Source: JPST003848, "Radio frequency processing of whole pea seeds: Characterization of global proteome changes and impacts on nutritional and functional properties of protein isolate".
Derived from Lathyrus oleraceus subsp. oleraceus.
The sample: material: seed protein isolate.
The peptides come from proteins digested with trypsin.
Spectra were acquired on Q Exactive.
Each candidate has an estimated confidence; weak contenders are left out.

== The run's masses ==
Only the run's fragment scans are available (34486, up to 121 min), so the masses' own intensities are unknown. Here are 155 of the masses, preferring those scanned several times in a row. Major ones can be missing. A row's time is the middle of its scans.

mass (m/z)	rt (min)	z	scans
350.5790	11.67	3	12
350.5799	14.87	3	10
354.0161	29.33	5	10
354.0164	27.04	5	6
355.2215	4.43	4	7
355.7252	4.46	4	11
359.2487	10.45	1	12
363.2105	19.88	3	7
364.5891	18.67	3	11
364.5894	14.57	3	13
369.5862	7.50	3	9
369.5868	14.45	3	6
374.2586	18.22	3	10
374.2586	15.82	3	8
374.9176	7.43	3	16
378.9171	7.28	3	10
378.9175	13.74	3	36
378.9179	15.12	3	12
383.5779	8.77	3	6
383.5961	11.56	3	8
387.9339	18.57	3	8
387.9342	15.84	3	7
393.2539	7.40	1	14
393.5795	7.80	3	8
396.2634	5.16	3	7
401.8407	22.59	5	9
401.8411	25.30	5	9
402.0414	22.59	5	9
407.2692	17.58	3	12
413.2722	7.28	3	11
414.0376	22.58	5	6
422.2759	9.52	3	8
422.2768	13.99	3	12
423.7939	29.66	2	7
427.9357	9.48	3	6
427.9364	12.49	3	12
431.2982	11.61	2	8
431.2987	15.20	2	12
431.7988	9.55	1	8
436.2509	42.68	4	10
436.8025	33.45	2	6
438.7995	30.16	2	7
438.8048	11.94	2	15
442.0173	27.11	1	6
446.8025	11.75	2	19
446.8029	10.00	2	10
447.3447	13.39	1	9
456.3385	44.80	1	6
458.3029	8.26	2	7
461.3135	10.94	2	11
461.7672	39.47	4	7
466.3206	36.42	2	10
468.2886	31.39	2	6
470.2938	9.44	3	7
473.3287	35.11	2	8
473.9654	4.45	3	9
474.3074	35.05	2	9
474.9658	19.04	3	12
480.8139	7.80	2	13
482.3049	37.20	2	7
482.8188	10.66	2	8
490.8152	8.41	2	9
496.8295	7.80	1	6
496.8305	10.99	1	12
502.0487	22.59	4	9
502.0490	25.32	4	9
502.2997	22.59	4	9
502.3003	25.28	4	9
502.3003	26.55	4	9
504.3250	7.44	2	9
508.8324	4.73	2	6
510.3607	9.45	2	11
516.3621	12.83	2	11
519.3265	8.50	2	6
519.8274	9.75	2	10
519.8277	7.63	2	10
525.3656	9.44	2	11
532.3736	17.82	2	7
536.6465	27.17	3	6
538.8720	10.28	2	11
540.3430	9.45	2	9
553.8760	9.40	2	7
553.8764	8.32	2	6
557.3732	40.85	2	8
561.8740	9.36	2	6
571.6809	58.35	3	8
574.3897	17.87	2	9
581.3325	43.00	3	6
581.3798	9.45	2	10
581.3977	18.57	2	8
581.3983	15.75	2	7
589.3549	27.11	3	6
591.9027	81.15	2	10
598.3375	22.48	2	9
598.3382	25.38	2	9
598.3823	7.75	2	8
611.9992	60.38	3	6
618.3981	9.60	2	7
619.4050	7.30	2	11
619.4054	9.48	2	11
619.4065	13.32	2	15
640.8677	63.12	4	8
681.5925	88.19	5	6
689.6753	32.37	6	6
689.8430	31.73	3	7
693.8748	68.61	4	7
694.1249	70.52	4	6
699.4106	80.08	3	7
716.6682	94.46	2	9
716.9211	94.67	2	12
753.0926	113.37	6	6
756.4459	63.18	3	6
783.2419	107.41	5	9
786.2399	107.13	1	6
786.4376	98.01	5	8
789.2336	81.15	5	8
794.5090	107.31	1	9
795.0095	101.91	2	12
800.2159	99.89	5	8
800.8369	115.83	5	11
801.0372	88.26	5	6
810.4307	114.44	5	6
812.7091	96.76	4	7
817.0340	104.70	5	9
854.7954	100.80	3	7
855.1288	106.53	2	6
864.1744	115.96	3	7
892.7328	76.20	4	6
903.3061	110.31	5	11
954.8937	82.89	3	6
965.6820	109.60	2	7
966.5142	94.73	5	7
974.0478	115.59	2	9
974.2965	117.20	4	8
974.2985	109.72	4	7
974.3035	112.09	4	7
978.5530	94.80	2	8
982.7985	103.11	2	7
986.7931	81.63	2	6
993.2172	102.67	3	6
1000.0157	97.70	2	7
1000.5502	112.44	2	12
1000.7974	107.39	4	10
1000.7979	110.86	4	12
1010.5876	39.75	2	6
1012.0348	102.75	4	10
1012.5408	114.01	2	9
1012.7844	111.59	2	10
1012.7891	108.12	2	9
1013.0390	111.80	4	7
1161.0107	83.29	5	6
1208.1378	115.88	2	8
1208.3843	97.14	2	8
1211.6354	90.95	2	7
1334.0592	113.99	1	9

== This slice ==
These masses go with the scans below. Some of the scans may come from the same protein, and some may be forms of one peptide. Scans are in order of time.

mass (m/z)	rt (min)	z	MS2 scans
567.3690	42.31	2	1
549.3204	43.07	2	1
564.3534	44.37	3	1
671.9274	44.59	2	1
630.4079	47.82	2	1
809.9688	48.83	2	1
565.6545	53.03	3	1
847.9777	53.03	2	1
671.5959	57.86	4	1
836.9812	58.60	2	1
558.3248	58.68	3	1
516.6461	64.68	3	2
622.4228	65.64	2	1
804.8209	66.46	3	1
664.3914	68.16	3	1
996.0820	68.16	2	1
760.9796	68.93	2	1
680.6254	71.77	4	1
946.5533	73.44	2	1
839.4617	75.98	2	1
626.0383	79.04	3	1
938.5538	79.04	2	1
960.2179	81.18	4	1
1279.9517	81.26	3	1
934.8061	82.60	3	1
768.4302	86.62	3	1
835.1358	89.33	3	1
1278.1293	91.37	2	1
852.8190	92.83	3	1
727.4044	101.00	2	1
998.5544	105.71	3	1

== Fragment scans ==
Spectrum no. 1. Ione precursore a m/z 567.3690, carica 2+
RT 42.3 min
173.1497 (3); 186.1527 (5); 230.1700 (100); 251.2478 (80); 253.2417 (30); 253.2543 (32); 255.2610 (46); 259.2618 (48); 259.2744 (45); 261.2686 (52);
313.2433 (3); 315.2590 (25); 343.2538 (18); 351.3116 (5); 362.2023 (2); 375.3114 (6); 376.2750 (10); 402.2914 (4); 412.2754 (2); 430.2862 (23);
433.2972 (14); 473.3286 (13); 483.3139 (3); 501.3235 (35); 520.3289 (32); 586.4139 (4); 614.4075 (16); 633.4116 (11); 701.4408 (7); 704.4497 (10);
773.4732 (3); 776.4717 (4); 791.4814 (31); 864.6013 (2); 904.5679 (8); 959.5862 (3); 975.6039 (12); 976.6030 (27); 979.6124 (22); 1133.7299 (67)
Peptide candidates:
1. (tmt)-ISAISGK(tmt)	0.99
From: MD-2-related lipid-recognition domain-containing protein (KIW84_075517, A0A9D4VX07)
Fragment matches:
376.28  y1
433.30  y2
520.33  y3
633.41  y4
704.45  y5
791.48  y6
343.25  b1
430.29  b2
501.32  b3
614.41  b4
701.44  b5
773.47  y6-H2O
412.28  b2-H2O
483.31  b3-H2O
315.26  a1
402.29  a2
473.33  a3
586.41  a4
1133.73  precursor
230.17  tag ion

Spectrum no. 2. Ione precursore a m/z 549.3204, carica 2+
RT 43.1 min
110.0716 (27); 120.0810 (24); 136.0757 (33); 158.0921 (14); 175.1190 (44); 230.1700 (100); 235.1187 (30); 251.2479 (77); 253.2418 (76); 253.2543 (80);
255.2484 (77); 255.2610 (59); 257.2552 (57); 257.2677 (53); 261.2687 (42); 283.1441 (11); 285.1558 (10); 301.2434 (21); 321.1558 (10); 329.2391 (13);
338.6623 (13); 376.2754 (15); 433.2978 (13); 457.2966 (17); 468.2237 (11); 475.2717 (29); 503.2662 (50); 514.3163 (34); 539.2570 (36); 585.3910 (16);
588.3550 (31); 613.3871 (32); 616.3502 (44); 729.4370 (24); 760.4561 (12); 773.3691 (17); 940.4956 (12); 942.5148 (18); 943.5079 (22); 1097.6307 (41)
Peptide candidates:
1. (tmt)-VQGVFYR	0.99
From: acylphosphatase (KIW84_061998, A0A9D4W7G0)
Fragment matches:
175.12  y1
329.24  b1
457.30  b2
514.32  b3
613.39  b4
760.46  b5
158.09  y1-NH3
321.16  y2-NH3
468.22  y3-NH3
301.24  a1
585.39  a4
1097.63  precursor
120.08  imm. F
136.08  imm. Y
230.17  tag ion

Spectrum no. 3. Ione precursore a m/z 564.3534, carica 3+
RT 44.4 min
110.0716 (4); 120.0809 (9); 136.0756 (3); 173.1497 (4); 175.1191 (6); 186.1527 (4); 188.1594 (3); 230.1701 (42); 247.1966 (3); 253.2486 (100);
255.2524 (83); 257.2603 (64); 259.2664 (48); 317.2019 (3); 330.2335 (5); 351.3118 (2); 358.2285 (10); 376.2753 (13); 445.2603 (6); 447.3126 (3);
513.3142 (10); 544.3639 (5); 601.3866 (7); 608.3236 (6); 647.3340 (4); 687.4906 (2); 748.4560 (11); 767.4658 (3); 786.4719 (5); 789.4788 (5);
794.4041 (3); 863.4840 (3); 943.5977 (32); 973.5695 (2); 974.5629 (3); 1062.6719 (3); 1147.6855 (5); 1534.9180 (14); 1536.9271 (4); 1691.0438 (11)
Peptide candidates:
1. (tmt)-QK(tmt)LDFGPAK(tmt)	0.99
From: Glucosidase 2 subunit beta (KIW84_073428, A0A9D4VNM4)
Fragment matches:
376.28  y1
447.31  y2
544.36  y3
601.39  y4
748.46  y5
863.48  y6
358.23  b1
943.60  b4
1147.69  b6
330.23  a1
687.49  a2
1691.04  precursor
120.08  imm. F
230.17  tag ion

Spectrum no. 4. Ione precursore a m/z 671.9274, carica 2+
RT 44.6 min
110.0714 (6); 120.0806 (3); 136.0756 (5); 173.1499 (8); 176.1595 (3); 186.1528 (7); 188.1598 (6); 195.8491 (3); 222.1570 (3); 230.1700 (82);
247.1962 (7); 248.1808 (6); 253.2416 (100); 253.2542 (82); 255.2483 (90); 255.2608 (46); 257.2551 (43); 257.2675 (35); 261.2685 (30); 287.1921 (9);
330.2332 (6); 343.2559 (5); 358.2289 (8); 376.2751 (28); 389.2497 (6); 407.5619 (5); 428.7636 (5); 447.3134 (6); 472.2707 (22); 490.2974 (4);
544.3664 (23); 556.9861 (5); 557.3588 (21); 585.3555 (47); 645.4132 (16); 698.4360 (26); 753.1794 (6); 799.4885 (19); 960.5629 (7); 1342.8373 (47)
Peptide candidates:
1. (tmt)-GAGGLITPAK(tmt)	0.99
From: Nucleolar protein 5-1 (KIW84_025342, A0A9D5B8V1)
Fragment matches:
376.28  y1
447.31  y2
544.37  y3
645.41  y4
287.19  b1
358.23  b2
472.27  b4
585.36  b5
698.44  b6
799.49  b7
330.23  a2
557.36  a5
1342.84  precursor
230.17  tag ion

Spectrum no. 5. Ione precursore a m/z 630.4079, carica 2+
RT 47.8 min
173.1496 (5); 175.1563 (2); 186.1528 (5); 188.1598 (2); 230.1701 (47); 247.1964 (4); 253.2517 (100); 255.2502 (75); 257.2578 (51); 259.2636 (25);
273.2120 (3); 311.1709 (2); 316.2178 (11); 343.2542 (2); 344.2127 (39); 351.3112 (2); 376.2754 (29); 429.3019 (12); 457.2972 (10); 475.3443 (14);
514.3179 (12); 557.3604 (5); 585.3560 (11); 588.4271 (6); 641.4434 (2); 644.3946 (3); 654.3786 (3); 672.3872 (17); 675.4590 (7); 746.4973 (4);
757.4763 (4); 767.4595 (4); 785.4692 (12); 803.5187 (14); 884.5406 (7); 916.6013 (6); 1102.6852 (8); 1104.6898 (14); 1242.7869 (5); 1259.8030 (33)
Peptide candidates:
1. (tmt)-NIGASLVK(tmt)	0.99
From: Chaperonin CPN60-2, mitochondrial (KIW84_064624, A0A9D5ABC0)
Fragment matches:
376.28  y1
475.34  y2
588.43  y3
675.46  y4
746.50  y5
803.52  y6
916.60  y7
344.21  b1
457.30  b2
514.32  b3
585.36  b4
672.39  b5
785.47  b6
884.54  b7
654.38  b5-H2O
767.46  b6-H2O
316.22  a1
429.30  a2
557.36  a4
644.39  a5
757.48  a6
1259.80  precursor
230.17  tag ion

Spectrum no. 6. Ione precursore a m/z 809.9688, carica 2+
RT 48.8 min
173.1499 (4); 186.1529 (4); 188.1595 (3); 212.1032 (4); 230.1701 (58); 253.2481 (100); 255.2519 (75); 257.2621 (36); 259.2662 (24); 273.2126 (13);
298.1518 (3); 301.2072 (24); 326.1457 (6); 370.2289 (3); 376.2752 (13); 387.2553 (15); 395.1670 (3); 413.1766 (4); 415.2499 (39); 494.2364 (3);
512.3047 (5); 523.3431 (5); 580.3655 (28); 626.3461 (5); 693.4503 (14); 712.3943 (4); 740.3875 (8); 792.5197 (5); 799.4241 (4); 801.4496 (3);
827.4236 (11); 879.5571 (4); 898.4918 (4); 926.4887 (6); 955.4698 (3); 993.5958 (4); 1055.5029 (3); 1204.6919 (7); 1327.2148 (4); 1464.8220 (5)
Peptide candidates:
1. (tmt)-ANPNNSVIGFK(tmt)	0.99
From: phosphoribosylformylglycinamidine synthase (KIW84_070666, A0A9D4VG90)
Fragment matches:
376.28  y1
523.34  y2
580.37  y3
693.45  y4
792.52  y5
879.56  y6
993.60  y7
1204.69  y9
301.21  b1
415.25  b2
512.30  b3
626.35  b4
740.39  b5
827.42  b6
926.49  b7
273.21  a1
387.26  a2
712.39  a5
799.42  a6
898.49  a7
801.45  precursor-NH3^2+
326.15  int(NPN)
413.18  int(PNNS)
230.17  tag ion

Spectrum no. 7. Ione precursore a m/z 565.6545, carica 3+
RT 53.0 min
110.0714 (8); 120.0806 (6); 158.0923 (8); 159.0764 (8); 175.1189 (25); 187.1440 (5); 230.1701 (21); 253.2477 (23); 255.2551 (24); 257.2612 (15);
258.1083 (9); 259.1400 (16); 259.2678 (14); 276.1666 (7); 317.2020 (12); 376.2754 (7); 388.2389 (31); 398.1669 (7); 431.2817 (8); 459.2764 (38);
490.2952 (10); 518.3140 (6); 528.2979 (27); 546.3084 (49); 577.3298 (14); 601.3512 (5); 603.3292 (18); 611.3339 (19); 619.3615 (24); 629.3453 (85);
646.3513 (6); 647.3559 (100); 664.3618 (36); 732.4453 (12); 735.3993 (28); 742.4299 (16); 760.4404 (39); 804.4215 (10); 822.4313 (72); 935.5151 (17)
Peptide candidates:
1. (tmt)-SAASTLISASSTITR	0.99
From: Formate dehydrogenase, mitochondrial (KIW84_011478, A0A9D5BF11)
Fragment matches:
175.12  y1
276.17  y2
490.30  y4
577.33  y5
664.36  y6
735.40  y7
822.43  y8
935.52  y9
317.20  b1
388.24  b2
459.28  b3
546.31  b4
647.36  b5
760.44  b6
158.09  y1-NH3
259.14  y2-NH3
646.35  y6-H2O
804.42  y8-H2O
528.30  b4-H2O
629.35  b5-H2O
742.43  b6-H2O
431.28  a3
518.31  a4
619.36  a5
732.45  a6
159.08  int(AS)
230.17  tag ion

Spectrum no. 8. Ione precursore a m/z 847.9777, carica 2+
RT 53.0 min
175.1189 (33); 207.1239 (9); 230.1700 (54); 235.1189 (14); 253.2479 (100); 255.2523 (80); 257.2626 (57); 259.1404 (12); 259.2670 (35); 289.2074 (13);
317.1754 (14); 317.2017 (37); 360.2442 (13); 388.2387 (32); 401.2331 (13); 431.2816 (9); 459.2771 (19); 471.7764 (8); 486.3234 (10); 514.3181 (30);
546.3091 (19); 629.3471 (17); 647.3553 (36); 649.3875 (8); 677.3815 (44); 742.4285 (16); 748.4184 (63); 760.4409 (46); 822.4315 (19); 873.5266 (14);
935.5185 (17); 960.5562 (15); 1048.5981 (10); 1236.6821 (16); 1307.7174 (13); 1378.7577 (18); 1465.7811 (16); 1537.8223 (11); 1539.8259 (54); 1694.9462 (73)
Same neutral mass as scan 7, in a different charge state and at about the same time. Recurring here: scan 7's b2, b3, b4, b5, b6, y1, y8 and y9.
Peptide candidates:
1. (tmt)-SAASTLISASSTITR	0.99
From: Formate dehydrogenase, mitochondrial (KIW84_011478, A0A9D5BF11)
Fragment matches:
175.12  y1
822.43  y8
935.52  y9
1048.60  y10
1236.68  y12
1307.72  y13
1378.76  y14
317.20  b1
388.24  b2
459.28  b3
546.31  b4
647.36  b5
760.44  b6
873.53  b7
960.56  b8
259.14  y2-NH3
629.35  b5-H2O
742.43  b6-H2O
289.21  a1
360.24  a2
431.28  a3
1694.95  precursor
230.17  tag ion

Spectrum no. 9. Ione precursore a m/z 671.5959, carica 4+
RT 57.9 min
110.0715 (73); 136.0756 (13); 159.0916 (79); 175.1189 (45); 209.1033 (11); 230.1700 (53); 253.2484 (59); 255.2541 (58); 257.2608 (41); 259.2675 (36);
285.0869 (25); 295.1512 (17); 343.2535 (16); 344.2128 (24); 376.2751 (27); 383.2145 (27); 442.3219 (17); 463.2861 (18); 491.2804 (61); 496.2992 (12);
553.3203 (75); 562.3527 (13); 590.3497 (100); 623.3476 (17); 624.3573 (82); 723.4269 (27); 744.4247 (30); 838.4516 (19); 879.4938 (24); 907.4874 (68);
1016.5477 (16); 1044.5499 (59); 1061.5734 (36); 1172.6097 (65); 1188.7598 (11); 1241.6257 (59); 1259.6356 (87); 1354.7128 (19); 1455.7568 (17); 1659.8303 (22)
Peptide candidates:
1. (tmt)-NFVPGYHQSITGEWDVAGIAHR	0.99
From: Formate dehydrogenase, mitochondrial (KIW84_011478, A0A9D5BF11)
Fragment matches:
175.12  y1
383.21  y3
496.30  y4
553.32  y5
624.36  y6
723.43  y7
838.45  y8
344.21  b1
491.28  b2
590.35  b3
744.42  b5
907.49  b6
1044.55  b7
1172.61  b8
1259.64  b9
1659.83  b13
295.15  y2-NH3
1241.63  b9-H2O
1354.71  b10-H2O
1455.76  b11-H2O
463.29  a2
562.35  a3
879.49  a6
1016.55  a7
209.10  int(AH)
110.07  imm. H
136.08  imm. Y
159.09  imm. W
230.17  tag ion

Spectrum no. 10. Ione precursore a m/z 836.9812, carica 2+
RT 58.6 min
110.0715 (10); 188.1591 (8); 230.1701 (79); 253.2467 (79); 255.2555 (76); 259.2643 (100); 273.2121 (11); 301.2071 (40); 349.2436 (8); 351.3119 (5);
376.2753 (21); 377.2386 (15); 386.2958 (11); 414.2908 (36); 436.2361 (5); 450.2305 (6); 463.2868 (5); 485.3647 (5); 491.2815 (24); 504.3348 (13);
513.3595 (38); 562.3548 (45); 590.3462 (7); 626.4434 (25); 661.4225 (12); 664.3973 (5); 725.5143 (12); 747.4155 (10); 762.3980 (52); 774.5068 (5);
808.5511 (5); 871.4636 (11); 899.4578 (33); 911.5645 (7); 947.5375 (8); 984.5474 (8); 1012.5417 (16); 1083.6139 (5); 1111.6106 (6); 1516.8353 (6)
Peptide candidates:
1. (tmt)-FNVGDHLVWK(tmt)	0.99
From: Phytocyanin domain-containing protein (KIW84_051134, A0A9D4WNC8)
Fragment matches:
376.28  y1
562.35  y2
661.42  y3
774.51  y4
911.56  y5
1083.61  y7
377.24  b1
491.28  b2
590.35  b3
762.40  b5
899.46  b6
450.23  b6^2+
1012.54  b7
1111.61  b8
349.24  a1
463.29  a2
871.46  a6
984.55  a7
110.07  imm. H
230.17  tag ion

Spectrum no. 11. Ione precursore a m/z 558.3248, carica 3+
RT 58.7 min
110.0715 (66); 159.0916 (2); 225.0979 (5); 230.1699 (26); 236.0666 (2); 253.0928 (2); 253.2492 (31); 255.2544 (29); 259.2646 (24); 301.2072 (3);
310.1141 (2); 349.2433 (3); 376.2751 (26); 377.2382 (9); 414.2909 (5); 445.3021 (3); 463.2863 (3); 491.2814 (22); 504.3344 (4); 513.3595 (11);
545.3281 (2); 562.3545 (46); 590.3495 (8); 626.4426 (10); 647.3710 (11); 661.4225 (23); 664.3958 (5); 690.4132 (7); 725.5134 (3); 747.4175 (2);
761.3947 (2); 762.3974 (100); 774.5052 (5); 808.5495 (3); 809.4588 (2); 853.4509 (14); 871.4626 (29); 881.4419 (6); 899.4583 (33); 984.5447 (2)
The same neutral mass as scan 10, at another charge and at about the same time. Shared peaks include that scan's b2, b3, b5, b6, y1, y2, y3 and y4.
Peptide candidates:
1. (tmt)-FNVGDHLVWK(tmt)	0.99
From: Phytocyanin domain-containing protein (KIW84_051134, A0A9D4WNC8)
Fragment matches:
376.28  y1
562.35  y2
661.42  y3
774.51  y4
377.24  b1
491.28  b2
590.35  b3
647.37  b4
762.40  b5
899.46  b6
545.33  y2-NH3
881.44  b6-H2O
349.24  a1
463.29  a2
871.46  a6
225.10  int(DH-CO)
253.09  int(DH)
310.11  int(GDH)
110.07  imm. H
159.09  imm. W
230.17  tag ion

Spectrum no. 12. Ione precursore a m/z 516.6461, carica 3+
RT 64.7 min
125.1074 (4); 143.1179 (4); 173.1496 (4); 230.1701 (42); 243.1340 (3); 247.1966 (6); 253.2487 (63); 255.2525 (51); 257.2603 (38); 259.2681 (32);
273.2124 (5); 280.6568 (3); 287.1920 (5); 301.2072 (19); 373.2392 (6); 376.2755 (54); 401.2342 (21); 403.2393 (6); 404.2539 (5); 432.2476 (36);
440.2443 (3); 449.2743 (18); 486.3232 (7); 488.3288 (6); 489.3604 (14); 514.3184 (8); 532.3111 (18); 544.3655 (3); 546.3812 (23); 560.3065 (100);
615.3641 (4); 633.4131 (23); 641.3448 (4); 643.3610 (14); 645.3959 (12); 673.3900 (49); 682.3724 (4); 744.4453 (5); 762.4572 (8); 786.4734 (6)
Peptide candidates:
1. (tmt)-AMQLLESGLK(tmt)	0.99
From: 60S ribosomal protein L11 (KIW84_073617, A0A9D4VP59)
Fragment matches:
376.28  y1
489.36  y2
546.38  y3
633.41  y4
762.46  y5
301.21  b1
432.25  b2
560.31  b3
673.39  b4
786.47  b5
744.45  y5-H2O
615.36  y9-H2O^2+
273.21  a1
404.25  a2
532.31  a3
645.40  a4
243.13  int(LE)
230.17  tag ion

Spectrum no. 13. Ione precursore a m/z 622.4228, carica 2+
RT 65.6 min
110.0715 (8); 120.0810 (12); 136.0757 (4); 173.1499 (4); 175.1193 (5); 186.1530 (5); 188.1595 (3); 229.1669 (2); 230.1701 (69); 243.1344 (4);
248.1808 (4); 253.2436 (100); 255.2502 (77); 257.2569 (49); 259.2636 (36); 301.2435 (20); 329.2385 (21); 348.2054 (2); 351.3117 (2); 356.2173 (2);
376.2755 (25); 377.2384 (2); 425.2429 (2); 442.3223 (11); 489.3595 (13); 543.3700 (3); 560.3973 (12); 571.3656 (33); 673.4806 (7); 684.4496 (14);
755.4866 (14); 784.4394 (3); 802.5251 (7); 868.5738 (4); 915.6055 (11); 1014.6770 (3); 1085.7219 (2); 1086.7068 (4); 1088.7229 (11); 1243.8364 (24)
Peptide candidates:
1. (tmt)-VLELALK(tmt)	0.99
From: Chaperonin CPN60-2, mitochondrial (KIW84_064624, A0A9D5ABC0)
Fragment matches:
376.28  y1
489.36  y2
560.40  y3
673.48  y4
802.53  y5
915.61  y6
329.24  b1
442.32  b2
571.37  b3
684.45  b4
755.49  b5
868.57  b6
301.24  a1
543.37  a3
1243.84  precursor
356.22  int(LEL)
230.17  tag ion

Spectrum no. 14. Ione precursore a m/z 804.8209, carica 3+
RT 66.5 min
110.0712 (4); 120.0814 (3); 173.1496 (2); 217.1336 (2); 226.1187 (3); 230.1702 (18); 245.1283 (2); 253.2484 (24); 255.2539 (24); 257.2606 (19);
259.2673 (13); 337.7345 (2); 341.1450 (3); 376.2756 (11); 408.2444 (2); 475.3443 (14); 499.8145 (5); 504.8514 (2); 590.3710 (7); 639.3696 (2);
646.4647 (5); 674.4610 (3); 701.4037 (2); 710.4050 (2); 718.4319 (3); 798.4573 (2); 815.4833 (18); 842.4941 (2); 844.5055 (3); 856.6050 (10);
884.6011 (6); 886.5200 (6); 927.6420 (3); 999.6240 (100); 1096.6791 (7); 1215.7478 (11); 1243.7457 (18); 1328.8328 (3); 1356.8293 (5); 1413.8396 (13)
Peptide candidates:
1. (tmt)-SK(tmt)PIDPFLGIAPQDVK(tmt)	0.99
From: Glucosidase 2 subunit beta (KIW84_073428, A0A9D4VNM4)
Fragment matches:
376.28  y1
475.34  y2
590.37  y3
718.43  y4
815.48  y5
408.24  y5^2+
886.52  y6
674.46  b2
337.73  b2^2+
884.60  b4
999.62  b5
1096.68  b6
1243.75  b7
1356.83  b8
1413.84  b9
701.40  y4-NH3
798.46  y5-NH3
646.46  a2
856.61  a4
1215.75  a7
1328.83  a8
217.13  int(PF-CO)
226.12  int(PQ)
245.13  int(PF)
341.15  int(PQD)
120.08  imm. F
230.17  tag ion

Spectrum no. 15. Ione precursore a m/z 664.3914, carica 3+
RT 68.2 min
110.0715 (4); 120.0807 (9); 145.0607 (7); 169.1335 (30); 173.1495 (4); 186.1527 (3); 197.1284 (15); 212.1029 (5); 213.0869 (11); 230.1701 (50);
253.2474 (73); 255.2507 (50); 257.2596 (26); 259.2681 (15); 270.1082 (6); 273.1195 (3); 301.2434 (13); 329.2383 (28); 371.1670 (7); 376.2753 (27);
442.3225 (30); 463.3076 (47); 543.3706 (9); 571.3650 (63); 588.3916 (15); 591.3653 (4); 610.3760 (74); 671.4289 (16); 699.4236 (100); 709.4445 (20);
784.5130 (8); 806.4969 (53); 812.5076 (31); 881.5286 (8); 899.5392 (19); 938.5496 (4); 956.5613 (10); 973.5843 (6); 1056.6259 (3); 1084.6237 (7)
Peptide candidates:
1. (tmt)-VLEQLSGQTPVFSK(tmt)	0.99
From: 60S ribosomal protein L11 (KIW84_073617, A0A9D4VP59)
Fragment matches:
376.28  y1
463.31  y2
610.38  y3
709.44  y4
806.50  y5
329.24  b1
442.32  b2
571.37  b3
699.42  b4
812.51  b5
899.54  b6
956.56  b7
1084.62  b8
881.53  b6-H2O
938.55  b7-H2O
301.24  a1
543.37  a3
671.43  a4
784.51  a5
1056.63  a8
145.06  int(SG)
169.13  int(PV-CO)
197.13  int(PV)
273.12  int(SGQ)
120.08  imm. F
230.17  tag ion

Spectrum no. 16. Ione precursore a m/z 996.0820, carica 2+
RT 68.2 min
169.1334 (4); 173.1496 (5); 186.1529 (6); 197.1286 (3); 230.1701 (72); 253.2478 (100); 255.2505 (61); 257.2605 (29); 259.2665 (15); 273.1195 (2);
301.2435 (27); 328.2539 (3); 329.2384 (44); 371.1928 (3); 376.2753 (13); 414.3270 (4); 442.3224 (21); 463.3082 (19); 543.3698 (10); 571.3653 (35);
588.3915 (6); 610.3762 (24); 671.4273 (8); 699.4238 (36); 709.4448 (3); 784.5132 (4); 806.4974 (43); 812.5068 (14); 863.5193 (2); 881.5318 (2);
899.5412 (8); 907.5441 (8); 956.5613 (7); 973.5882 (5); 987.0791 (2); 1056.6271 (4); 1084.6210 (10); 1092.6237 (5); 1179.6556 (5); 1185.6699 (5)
Same neutral mass as scan 15, in a different charge state and at about the same time. Shared peaks include scan 15's b6, b7, b8, y1, y2, y3, y4 and y5.
Peptide candidates:
1. (tmt)-VLEQLSGQTPVFSK(tmt)	0.99
From: 60S ribosomal protein L11 (KIW84_073617, A0A9D4VP59)
Fragment matches:
376.28  y1
463.31  y2
610.38  y3
709.44  y4
806.50  y5
907.54  y6
1092.62  y8
1179.66  y9
329.24  b1
442.32  b2
571.37  b3
699.42  b4
812.51  b5
899.54  b6
956.56  b7
1084.62  b8
1185.67  b9
881.53  b6-H2O
301.24  a1
414.33  a2
543.37  a3
671.43  a4
784.51  a5
1056.63  a8
987.08  precursor-H2O^2+
169.13  int(PV-CO)
197.13  int(PV)
273.12  int(SGQ)
371.19  int(LEQ)
230.17  tag ion

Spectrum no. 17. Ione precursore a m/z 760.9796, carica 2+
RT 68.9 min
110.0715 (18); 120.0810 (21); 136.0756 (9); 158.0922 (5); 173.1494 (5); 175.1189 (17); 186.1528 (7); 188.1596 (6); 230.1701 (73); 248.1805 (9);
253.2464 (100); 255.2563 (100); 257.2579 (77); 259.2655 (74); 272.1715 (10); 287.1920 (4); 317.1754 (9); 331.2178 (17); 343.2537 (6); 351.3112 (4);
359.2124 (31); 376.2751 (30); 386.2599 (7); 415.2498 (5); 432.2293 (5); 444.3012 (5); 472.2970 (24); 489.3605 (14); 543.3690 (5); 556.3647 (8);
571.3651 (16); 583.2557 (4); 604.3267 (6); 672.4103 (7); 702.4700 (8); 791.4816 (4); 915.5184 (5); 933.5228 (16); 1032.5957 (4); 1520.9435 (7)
Peptide candidates:
1. (tmt)-ELVTFNVLK(tmt)	0.99
From: alpha-L-fucosidase (KIW84_057770, A0A9D4X6V1)
Fragment matches:
376.28  y1
489.36  y2
702.47  y4
359.21  b1
472.30  b2
571.37  b3
672.41  b4
933.52  b6
1032.60  b7
915.52  b6-H2O
331.22  a1
444.30  a2
543.37  a3
1520.94  precursor
120.08  imm. F
230.17  tag ion

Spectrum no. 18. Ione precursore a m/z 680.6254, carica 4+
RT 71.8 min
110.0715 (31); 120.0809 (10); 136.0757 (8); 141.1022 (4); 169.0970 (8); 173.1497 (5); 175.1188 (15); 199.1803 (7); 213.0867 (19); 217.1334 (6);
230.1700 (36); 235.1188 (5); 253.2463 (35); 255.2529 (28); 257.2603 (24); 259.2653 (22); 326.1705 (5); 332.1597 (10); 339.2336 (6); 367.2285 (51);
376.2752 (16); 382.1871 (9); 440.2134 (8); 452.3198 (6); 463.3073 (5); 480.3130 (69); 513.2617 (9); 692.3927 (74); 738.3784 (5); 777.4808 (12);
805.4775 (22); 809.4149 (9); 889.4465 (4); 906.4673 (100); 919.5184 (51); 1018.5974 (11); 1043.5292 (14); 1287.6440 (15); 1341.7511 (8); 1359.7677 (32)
Peptide candidates:
1. (tmt)-HIPDLNVLISTPFHPAYVTAER	0.99
From: a variant or close relative of Formate dehydrogenase, mitochondrial (KIW84_011478, A0A9D5BF11)
Fragment matches:
175.12  y1
738.38  y6
809.41  y7
906.47  y8
1043.53  y9
1287.64  y11
367.23  b1
480.31  b2
692.39  b4
805.48  b5
919.52  b6
1018.60  b7
889.45  y8-NH3
513.26  y9-H2O^2+
339.23  a1
452.32  a2
777.48  a5
141.10  int(PA-CO)
169.10  int(PA)
213.09  int(PD)
235.12  int(HP)
326.17  int(IPD)
332.16  int(PAY)
382.19  int(PFH)
440.21  int(PDLN)
110.07  imm. H
120.08  imm. F
136.08  imm. Y
230.17  tag ion

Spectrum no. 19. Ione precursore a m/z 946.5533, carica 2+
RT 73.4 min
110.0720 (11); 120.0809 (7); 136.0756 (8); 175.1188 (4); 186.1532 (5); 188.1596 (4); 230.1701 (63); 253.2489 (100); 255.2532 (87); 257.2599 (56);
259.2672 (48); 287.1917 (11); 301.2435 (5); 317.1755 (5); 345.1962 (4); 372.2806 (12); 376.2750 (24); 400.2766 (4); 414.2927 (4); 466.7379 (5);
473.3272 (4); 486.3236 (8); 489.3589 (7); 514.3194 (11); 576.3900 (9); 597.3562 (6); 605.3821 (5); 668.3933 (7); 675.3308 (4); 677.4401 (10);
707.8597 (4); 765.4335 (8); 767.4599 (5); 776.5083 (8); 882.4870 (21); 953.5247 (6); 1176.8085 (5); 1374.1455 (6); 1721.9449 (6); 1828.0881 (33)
Peptide candidates:
1. (tmt)-GINM(ox)AVDAVVTSLK(tmt)	0.99
From: Chaperonin CPN60-2, mitochondrial (KIW84_064624, A0A9D5ABC0)
Fragment matches:
376.28  y1
489.36  y2
576.39  y3
677.44  y4
776.51  y5
287.19  b1
400.28  b2
514.32  b3
597.36  b4-CH4SO
668.39  b5-CH4SO
767.46  b6-CH4SO
882.49  b7-CH4SO
953.52  b8-CH4SO
372.28  a2
486.32  a3
230.17  tag ion

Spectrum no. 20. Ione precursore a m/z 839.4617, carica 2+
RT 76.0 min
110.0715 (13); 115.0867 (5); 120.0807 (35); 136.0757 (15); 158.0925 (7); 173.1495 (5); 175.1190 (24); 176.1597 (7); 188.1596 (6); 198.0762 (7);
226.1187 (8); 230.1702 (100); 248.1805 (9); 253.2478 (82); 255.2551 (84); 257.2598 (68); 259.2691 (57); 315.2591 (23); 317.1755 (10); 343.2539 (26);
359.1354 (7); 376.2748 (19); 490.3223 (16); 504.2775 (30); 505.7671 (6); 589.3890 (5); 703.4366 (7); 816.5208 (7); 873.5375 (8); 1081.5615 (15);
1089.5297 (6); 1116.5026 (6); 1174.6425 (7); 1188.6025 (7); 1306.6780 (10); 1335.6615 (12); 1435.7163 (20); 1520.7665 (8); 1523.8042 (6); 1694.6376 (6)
Peptide candidates:
1. (tmt)-IFVGGLGWDVTER	0.99
From: Glycine-rich RNA-binding protein rz1b (KIW84_066152, A0A9D4WJ30)
Fragment matches:
175.12  y1
504.28  y4
1089.53  y10
1188.60  y11
1335.66  y12
343.25  b1
490.32  b2
589.39  b3
703.44  b5
816.52  b6
873.54  b7
1174.64  b9
158.09  y1-NH3
315.26  a1
359.14  int(GWD)
120.08  imm. F
230.17  tag ion

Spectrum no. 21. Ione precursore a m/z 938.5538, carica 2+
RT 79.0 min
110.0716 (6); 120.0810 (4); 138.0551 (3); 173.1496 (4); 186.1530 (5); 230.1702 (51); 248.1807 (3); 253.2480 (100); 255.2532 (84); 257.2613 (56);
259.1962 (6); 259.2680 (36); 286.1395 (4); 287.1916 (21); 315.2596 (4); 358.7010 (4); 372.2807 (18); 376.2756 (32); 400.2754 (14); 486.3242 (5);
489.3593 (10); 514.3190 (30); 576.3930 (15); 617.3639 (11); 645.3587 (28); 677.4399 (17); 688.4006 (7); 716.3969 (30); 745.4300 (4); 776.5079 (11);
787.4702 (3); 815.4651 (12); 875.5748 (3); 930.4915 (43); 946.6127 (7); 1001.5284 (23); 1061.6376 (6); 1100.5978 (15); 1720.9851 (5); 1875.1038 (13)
Compared with scan 19, this peptide measures about 16.00 Da lighter. The peaks in common include that scan's b1, b2, b3, y1, y2, y3, y4 and y5.
Peptide candidates:
1. (tmt)-GINMAVDAVVTSLK(tmt)	0.99
From: Chaperonin CPN60-2, mitochondrial (KIW84_064624, A0A9D5ABC0)
Fragment matches:
376.28  y1
489.36  y2
576.39  y3
677.44  y4
776.51  y5
875.57  y6
946.61  y7
1061.64  y8
287.19  b1
400.28  b2
514.32  b3
645.36  b4
716.40  b5
815.47  b6
930.49  b7
1001.53  b8
1100.60  b9
259.20  a1
372.28  a2
486.32  a3
617.36  a4
688.40  a5
787.47  a6
286.14  int(AVD)
230.17  tag ion

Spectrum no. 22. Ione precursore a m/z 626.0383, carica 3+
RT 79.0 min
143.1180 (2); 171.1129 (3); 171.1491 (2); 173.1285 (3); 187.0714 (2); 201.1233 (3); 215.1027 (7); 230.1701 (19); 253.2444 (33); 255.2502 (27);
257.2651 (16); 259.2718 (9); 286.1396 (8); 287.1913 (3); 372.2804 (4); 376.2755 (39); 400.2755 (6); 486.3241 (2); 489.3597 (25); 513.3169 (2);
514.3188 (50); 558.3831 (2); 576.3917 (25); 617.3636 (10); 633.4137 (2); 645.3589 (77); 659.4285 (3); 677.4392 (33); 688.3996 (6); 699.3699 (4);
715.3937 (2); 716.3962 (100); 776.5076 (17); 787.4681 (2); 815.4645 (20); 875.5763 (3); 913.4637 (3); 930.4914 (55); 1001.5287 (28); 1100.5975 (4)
The same neutral mass as scan 21, at another charge and at about the same time. Shared peaks include that scan's b8, b9, y1, y2, y3, y4, y5 and y6.
Peptide candidates:
1. (tmt)-GINMAVDAVVTSLK(tmt)	0.99
From: Chaperonin CPN60-2, mitochondrial (KIW84_064624, A0A9D5ABC0)
Fragment matches:
376.28  y1
489.36  y2
576.39  y3
677.44  y4
776.51  y5
875.58  y6
287.19  b1
400.28  b2
514.32  b3
645.36  b4
716.40  b5
815.46  b6
930.49  b7
1001.53  b8
1100.60  b9
558.38  y3-H2O
659.43  y4-H2O
699.37  b5-NH3
913.46  b7-NH3
372.28  a2
486.32  a3
617.36  a4
688.40  a5
787.47  a6
143.12  int(AV-CO)
171.11  int(AV)
173.13  int(VT-CO)
187.07  int(DA)
201.12  int(VT)
215.10  int(VD)
286.14  int(AVD)
230.17  tag ion

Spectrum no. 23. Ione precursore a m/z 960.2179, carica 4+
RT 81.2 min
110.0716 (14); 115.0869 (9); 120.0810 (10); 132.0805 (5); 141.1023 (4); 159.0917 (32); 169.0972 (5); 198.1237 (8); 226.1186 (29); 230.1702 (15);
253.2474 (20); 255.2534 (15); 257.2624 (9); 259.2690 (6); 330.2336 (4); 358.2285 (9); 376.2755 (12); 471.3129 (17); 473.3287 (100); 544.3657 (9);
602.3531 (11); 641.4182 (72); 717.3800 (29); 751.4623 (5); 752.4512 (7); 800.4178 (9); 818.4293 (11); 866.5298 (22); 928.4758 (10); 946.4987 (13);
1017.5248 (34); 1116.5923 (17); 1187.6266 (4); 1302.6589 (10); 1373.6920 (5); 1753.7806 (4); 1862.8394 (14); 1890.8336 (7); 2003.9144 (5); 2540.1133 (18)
Peptide candidates:
1. [+229.1629]-GAIMDTQAVADAC[+45.9877]SSGHIGGYSGDVWFPQPAPK[+229.1629]	0.90
From: Formate dehydrogenase, mitochondrial (KIW84_011478, A0A9D5BF11)
Fragment matches:
376.28  y1
473.33  y2
544.37  y3
641.42  y4
866.53  y6
358.23  b2
471.31  b3
602.35  b4
717.38  b5
818.43  b6
1017.52  b8
1116.59  b9
1187.63  b10
1302.66  b11
1373.69  b12
1753.78  b16
1890.83  b17
2003.91  b18
2540.11  b24
752.45  y5-NH3
800.42  b6-H2O
928.48  b7-H2O
330.23  a2
1862.84  a17
141.10  int(PA-CO)
169.10  int(PA)
198.12  int(PQ-CO)
226.12  int(PQ)
110.07  imm. H
120.08  imm. F
159.09  imm. W
230.17  tag ion

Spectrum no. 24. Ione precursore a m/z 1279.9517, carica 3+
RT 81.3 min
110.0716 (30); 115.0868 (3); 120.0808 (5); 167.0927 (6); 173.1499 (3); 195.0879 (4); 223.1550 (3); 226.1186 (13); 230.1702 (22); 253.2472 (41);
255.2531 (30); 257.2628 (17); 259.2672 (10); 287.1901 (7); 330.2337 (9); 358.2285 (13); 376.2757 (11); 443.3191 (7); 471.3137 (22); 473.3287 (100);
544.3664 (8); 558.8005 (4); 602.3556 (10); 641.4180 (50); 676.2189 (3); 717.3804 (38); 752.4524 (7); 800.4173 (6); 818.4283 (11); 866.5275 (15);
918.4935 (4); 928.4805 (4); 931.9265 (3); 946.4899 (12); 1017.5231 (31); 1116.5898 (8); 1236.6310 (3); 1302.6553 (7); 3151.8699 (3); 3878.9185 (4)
The same neutral mass as scan 23, at another charge and at about the same time. Shared peaks include that scan's b8, b9, b11, y1, y2, y3, y4 and y6.
Peptide candidates:
1. [+229.1629]-GAIMDTQAVADAC[+45.9877]SSGHIGGYSGDVWFPQPAPK[+229.1629]	0.90
From: Formate dehydrogenase, mitochondrial (KIW84_011478, A0A9D5BF11)
Fragment matches:
376.28  y1
473.33  y2
544.37  y3
641.42  y4
866.53  y6
287.19  b1
358.23  b2
471.31  b3
602.36  b4
717.38  b5
818.43  b6
946.49  b7
1017.52  b8
1116.59  b9
1302.66  b11
752.45  y5-NH3
800.42  b6-H2O
928.48  b7-H2O
330.23  a2
443.32  a3
918.49  a7
167.09  int(GH-CO)
195.09  int(GH)
226.12  int(PQ)
110.07  imm. H
120.08  imm. F
230.17  tag ion

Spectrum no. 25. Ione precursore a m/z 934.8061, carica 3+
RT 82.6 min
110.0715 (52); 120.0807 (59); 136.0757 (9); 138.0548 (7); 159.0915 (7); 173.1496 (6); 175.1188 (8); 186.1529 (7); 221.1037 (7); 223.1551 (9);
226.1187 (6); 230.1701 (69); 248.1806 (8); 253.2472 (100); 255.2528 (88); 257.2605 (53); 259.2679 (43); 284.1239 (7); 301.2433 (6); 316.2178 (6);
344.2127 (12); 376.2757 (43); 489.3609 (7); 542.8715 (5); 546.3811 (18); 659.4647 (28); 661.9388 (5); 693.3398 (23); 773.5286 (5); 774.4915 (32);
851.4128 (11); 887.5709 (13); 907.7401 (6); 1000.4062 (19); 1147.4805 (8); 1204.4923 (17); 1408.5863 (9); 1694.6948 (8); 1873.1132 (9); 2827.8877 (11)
Peptide candidates:
1. [+229.1629]-NFSDTGC[+45.9877]FGFGIQEHIDLGIK[+229.1629]	0.90
From: 60S ribosomal protein L11 (KIW84_073617, A0A9D4VP59)
Fragment matches:
376.28  y1
489.36  y2
546.38  y3
659.46  y4
774.49  y5
887.57  y6
344.21  b1
693.34  b4
851.41  b6
1000.41  b7
1147.48  b8
1204.49  b9
1408.59  b11
316.22  a1
110.07  imm. H
120.08  imm. F
230.17  tag ion

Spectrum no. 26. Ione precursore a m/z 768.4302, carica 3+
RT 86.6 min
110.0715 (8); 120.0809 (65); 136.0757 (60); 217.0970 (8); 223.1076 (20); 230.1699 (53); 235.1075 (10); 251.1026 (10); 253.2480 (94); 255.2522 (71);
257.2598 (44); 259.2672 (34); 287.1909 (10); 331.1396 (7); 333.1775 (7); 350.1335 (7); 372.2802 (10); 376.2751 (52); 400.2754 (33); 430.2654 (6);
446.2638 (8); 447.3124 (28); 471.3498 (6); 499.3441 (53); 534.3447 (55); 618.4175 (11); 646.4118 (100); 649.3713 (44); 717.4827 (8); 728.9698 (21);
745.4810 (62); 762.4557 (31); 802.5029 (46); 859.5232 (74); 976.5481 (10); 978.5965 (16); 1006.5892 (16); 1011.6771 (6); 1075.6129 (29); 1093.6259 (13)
Peptide candidates:
1. (tmt)-GIVFVGGFSYADVLDSAK(tmt)	0.99
From: phosphoribosylformylglycinamidine synthase (KIW84_070666, A0A9D4VG90)
Fragment matches:
376.28  y1
447.31  y2
534.34  y3
649.37  y4
762.46  y5
976.55  y7
287.19  b1
400.28  b2
499.34  b3
646.41  b4
745.48  b5
802.50  b6
859.52  b7
1006.59  b8
1093.63  b9
1075.61  b9-H2O
372.28  a2
471.35  a3
618.42  a4
717.48  a5
978.60  a8
217.10  int(FS-H2O)
223.11  int(SY-CO)
235.11  int(FS)
251.10  int(SY)
350.13  int(YAD)
120.08  imm. F
136.08  imm. Y
230.17  tag ion

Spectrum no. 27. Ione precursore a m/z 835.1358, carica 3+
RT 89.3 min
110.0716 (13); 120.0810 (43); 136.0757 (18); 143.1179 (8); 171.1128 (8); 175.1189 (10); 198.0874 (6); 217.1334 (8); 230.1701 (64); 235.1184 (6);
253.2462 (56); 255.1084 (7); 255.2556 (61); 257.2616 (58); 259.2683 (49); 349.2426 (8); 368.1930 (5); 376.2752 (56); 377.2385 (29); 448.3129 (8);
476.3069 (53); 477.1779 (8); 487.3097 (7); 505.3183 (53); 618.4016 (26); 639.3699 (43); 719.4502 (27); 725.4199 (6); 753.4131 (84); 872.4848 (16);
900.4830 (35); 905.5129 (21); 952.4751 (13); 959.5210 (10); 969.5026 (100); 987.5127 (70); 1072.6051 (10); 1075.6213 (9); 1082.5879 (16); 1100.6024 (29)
Peptide candidates:
1. (tmt)-FVYNFSIIGGTGLADTLEK(tmt)	0.99
From: Pathoproteinsis- protein 10 (KIW84_014349, A0A9D5BMI6)
Fragment matches:
376.28  y1
505.32  y2
618.40  y3
719.45  y4
905.51  y6
1075.62  y8
377.24  b1
476.31  b2
639.37  b3
753.41  b4
900.48  b5
987.51  b6
1100.60  b7
487.31  y2-H2O
969.50  b6-H2O
1082.59  b7-H2O
349.24  a1
448.31  a2
725.42  a4
872.48  a5
959.52  a6
1072.61  a7
143.12  int(IG-CO)
171.11  int(IG)
120.08  imm. F
136.08  imm. Y
230.17  tag ion

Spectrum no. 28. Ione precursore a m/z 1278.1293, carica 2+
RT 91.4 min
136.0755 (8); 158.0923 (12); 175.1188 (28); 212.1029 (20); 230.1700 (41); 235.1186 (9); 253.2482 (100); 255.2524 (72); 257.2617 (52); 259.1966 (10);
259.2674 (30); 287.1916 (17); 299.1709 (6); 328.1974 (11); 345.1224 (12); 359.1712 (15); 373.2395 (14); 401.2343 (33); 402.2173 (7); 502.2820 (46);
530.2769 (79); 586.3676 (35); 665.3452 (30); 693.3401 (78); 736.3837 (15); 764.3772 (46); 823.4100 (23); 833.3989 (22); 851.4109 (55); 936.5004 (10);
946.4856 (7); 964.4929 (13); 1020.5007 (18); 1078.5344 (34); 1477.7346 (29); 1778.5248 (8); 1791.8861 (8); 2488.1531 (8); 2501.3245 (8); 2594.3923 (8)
Peptide candidates:
1. [+229.1629]-GNEYASLNPNFVGC[+45.9877]VEGALGIR	0.90
From: Formate dehydrogenase, mitochondrial (KIW84_011478, A0A9D5BF11)
Fragment matches:
175.12  y1
586.37  y6
1020.50  y10
1477.73  y14
1791.89  y17
287.19  b1
401.23  b2
530.28  b3
693.34  b4
764.38  b5
851.41  b6
964.49  b7
1078.53  b8
158.09  y1-NH3
328.20  y3-NH3
833.40  b6-H2O
946.49  b7-H2O
259.20  a1
373.24  a2
502.28  a3
665.35  a4
736.38  a5
823.41  a6
936.50  a7
212.10  int(NP)
299.17  int(GALG)
359.17  int(PNF)
136.08  imm. Y
230.17  tag ion

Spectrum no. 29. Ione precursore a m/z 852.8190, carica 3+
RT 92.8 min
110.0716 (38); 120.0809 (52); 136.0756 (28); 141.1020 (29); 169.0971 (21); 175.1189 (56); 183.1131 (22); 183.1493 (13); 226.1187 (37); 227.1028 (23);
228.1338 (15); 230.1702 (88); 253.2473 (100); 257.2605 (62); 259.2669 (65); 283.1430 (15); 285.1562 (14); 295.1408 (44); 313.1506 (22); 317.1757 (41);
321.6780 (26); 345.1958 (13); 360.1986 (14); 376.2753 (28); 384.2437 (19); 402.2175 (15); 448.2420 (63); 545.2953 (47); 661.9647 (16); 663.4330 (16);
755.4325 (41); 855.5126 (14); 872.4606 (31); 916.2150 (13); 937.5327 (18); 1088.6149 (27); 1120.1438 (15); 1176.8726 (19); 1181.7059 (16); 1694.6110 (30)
Peptide candidates:
1. (tmt)-M(ox)APPLVTLLSAEPEIQYVALR	0.90
From: Beta-adaptin-like protein (KIW84_074116, A0A9D4VQP4)
Fragment matches:
175.12  y1
1088.61  y9
448.24  b2
545.30  b3
755.43  b5
1181.71  b9
384.24  b2-CH4SO
937.53  b7-H2O
136.08  imm. Y
230.17  tag ion

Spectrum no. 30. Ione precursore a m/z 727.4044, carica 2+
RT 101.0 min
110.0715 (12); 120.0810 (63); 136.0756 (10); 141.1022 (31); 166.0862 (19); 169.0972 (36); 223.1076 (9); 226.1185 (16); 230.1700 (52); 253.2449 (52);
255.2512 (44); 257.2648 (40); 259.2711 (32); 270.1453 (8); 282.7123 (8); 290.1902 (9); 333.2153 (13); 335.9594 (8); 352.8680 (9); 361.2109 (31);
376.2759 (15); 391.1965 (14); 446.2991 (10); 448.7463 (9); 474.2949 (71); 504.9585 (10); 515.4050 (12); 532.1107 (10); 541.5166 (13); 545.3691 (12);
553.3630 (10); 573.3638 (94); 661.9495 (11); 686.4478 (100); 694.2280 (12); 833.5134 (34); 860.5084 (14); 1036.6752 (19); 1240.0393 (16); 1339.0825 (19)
Peptide candidates:
1. (tmt)-MLVLFETPAGF	0.99
From: Nucleolar protein 5-1 (KIW84_025342, A0A9D5B8V1)
Fragment matches:
166.09  y1
223.11  y2
391.20  y4
361.21  b1
474.29  b2
573.36  b3
686.45  b4
833.51  b5
333.22  a1
446.30  a2
545.37  a3
141.10  int(PA-CO)
169.10  int(PA)
226.12  int(PAG)
270.15  int(TPA)
120.08  imm. F
230.17  tag ion

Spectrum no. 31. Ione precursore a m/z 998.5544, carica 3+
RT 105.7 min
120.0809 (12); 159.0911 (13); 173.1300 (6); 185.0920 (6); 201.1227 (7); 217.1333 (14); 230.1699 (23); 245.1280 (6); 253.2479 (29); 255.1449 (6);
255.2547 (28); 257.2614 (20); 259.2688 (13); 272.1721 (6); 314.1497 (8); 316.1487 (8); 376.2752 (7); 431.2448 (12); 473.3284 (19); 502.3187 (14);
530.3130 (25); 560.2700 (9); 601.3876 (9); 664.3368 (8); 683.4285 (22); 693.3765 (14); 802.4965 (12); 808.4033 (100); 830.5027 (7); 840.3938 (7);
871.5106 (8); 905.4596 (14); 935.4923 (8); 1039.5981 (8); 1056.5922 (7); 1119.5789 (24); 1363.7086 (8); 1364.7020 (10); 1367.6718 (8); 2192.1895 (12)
Peptide candidates:
1. (tmt)-TALVDAASVSSLMTTTEAIVSELPK(tmt) selected as M+1	0.60
2. something unlisted	0.40
From: a variant or close relative of Chaperonin CPN60-2, mitochondrial (KIW84_064624, A0A9D5ABC0), if the peptide is right
Fragment matches:
376.28  y1
473.33  y2
802.50  y5
871.51  b7
1039.60  b9-H2O
230.17  tag ion

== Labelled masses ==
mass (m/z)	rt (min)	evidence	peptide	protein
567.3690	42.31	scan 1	(tmt)-ISAISGK(tmt)	MD-2-related lipid-recognition domain-containing protein (A0A9D4VX07)
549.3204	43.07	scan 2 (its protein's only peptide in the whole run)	(tmt)-VQGVFYR	acylphosphatase (A0A9D4W7G0) (rests on one peptide)
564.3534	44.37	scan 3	(tmt)-QK(tmt)LDFGPAK(tmt)	Glucosidase 2 subunit beta (A0A9D4VNM4)
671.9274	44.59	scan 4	(tmt)-GAGGLITPAK(tmt)	Nucleolar protein 5-1 (A0A9D5B8V1)
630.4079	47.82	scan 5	(tmt)-NIGASLVK(tmt)	Chaperonin CPN60-2, mitochondrial (A0A9D5ABC0)
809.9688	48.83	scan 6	(tmt)-ANPNNSVIGFK(tmt)	phosphoribosylformylglycinamidine synthase (A0A9D4VG90)
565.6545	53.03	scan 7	(tmt)-SAASTLISASSTITR	Formate dehydrogenase, mitochondrial (A0A9D5BF11)
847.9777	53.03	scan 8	(tmt)-SAASTLISASSTITR	Formate dehydrogenase, mitochondrial (A0A9D5BF11)
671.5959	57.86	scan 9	(tmt)-NFVPGYHQSITGEWDVAGIAHR	Formate dehydrogenase, mitochondrial (A0A9D5BF11)
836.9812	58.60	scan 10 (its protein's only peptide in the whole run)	(tmt)-FNVGDHLVWK(tmt)	Phytocyanin domain-containing protein (A0A9D4WNC8) (rests on one peptide)
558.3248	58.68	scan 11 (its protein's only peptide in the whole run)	(tmt)-FNVGDHLVWK(tmt)	Phytocyanin domain-containing protein (A0A9D4WNC8) (rests on one peptide)
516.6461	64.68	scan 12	(tmt)-AMQLLESGLK(tmt)	60S ribosomal protein L11 (A0A9D4VP59)
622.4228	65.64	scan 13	(tmt)-VLELALK(tmt)	Chaperonin CPN60-2, mitochondrial (A0A9D5ABC0)
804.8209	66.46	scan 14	(tmt)-SK(tmt)PIDPFLGIAPQDVK(tmt)	Glucosidase 2 subunit beta (A0A9D4VNM4)
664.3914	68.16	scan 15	(tmt)-VLEQLSGQTPVFSK(tmt)	60S ribosomal protein L11 (A0A9D4VP59)
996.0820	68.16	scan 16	(tmt)-VLEQLSGQTPVFSK(tmt)	60S ribosomal protein L11 (A0A9D4VP59)
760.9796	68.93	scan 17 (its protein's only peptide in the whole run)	(tmt)-ELVTFNVLK(tmt)	alpha-L-fucosidase (A0A9D4X6V1) (rests on one peptide)
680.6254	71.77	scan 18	(tmt)-HIPDLNVLISTPFHPAYVTAER	a variant or close relative of Formate dehydrogenase, mitochondrial (A0A9D5BF11)
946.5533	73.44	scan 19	(tmt)-GINM(ox)AVDAVVTSLK(tmt)	Chaperonin CPN60-2, mitochondrial (A0A9D5ABC0)
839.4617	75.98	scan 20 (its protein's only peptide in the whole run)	(tmt)-IFVGGLGWDVTER	Glycine-rich RNA-binding protein rz1b (A0A9D4WJ30) (rests on one peptide)
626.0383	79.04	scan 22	(tmt)-GINMAVDAVVTSLK(tmt)	Chaperonin CPN60-2, mitochondrial (A0A9D5ABC0)
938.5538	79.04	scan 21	(tmt)-GINMAVDAVVTSLK(tmt)	Chaperonin CPN60-2, mitochondrial (A0A9D5ABC0)
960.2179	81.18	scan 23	[+229.1629]-GAIMDTQAVADAC[+45.9877]SSGHIGGYSGDVWFPQPAPK[+229.1629]	Formate dehydrogenase, mitochondrial (A0A9D5BF11)
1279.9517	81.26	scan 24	[+229.1629]-GAIMDTQAVADAC[+45.9877]SSGHIGGYSGDVWFPQPAPK[+229.1629]	Formate dehydrogenase, mitochondrial (A0A9D5BF11)
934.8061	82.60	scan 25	[+229.1629]-NFSDTGC[+45.9877]FGFGIQEHIDLGIK[+229.1629]	60S ribosomal protein L11 (A0A9D4VP59)
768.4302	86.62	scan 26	(tmt)-GIVFVGGFSYADVLDSAK(tmt)	phosphoribosylformylglycinamidine synthase (A0A9D4VG90)
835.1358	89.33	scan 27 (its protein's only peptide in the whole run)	(tmt)-FVYNFSIIGGTGLADTLEK(tmt)	Pathoproteinsis- protein 10 (A0A9D5BMI6) (rests on one peptide)
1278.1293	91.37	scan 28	[+229.1629]-GNEYASLNPNFVGC[+45.9877]VEGALGIR	Formate dehydrogenase, mitochondrial (A0A9D5BF11)
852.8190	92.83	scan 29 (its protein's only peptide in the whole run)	(tmt)-M(ox)APPLVTLLSAEPEIQYVALR	Beta-adaptin-like protein (A0A9D4VQP4) (rests on one peptide)
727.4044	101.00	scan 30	(tmt)-MLVLFETPAGF	Nucleolar protein 5-1 (A0A9D5B8V1)
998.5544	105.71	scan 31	(tmt)-TALVDAASVSSLMTTTEAIVSELPK(tmt) selected as M+1 (uncertain)	a variant or close relative of Chaperonin CPN60-2, mitochondrial (A0A9D5ABC0), if the peptide is right

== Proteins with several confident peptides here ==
- Scans 3 and 14: 2 peptides of Glucosidase 2 subunit beta (KIW84_073428, A0A9D4VNM4). These scans cover residues 24-39 and 496-504 of its 638 residues.
- Scans 4 and 30: 2 peptides of Nucleolar protein 5-1 (KIW84_025342, A0A9D5B8V1). These scans cover residues 50-60 and 473-482 of its 609 residues.
- Scans 5, 13, 19, 21 and 22: 3 peptides of Chaperonin CPN60-2, mitochondrial (KIW84_064624, A0A9D5ABC0). These scans cover residues 99-106, 150-163 and 267-273 of its 579 residues. Scan 31 may belong here too.
- Scans 6 and 26: 2 peptides of phosphoribosylformylglycinamidine synthase (KIW84_070666, A0A9D4VG90). These scans cover residues 347-357 and 1188-1205 of its 1410 residues.
- Scans 7, 8, 9, 18, 23, 24 and 28: 5 peptides of Formate dehydrogenase, mitochondrial (KIW84_011478, A0A9D5BF11) or of its close relatives.
- Scans 12, 15, 16 and 25: 3 peptides of 60S ribosomal protein L11 (KIW84_073617, A0A9D4VP59). These scans cover residues 151-164, 191-200 and 210-230 of its 293 residues.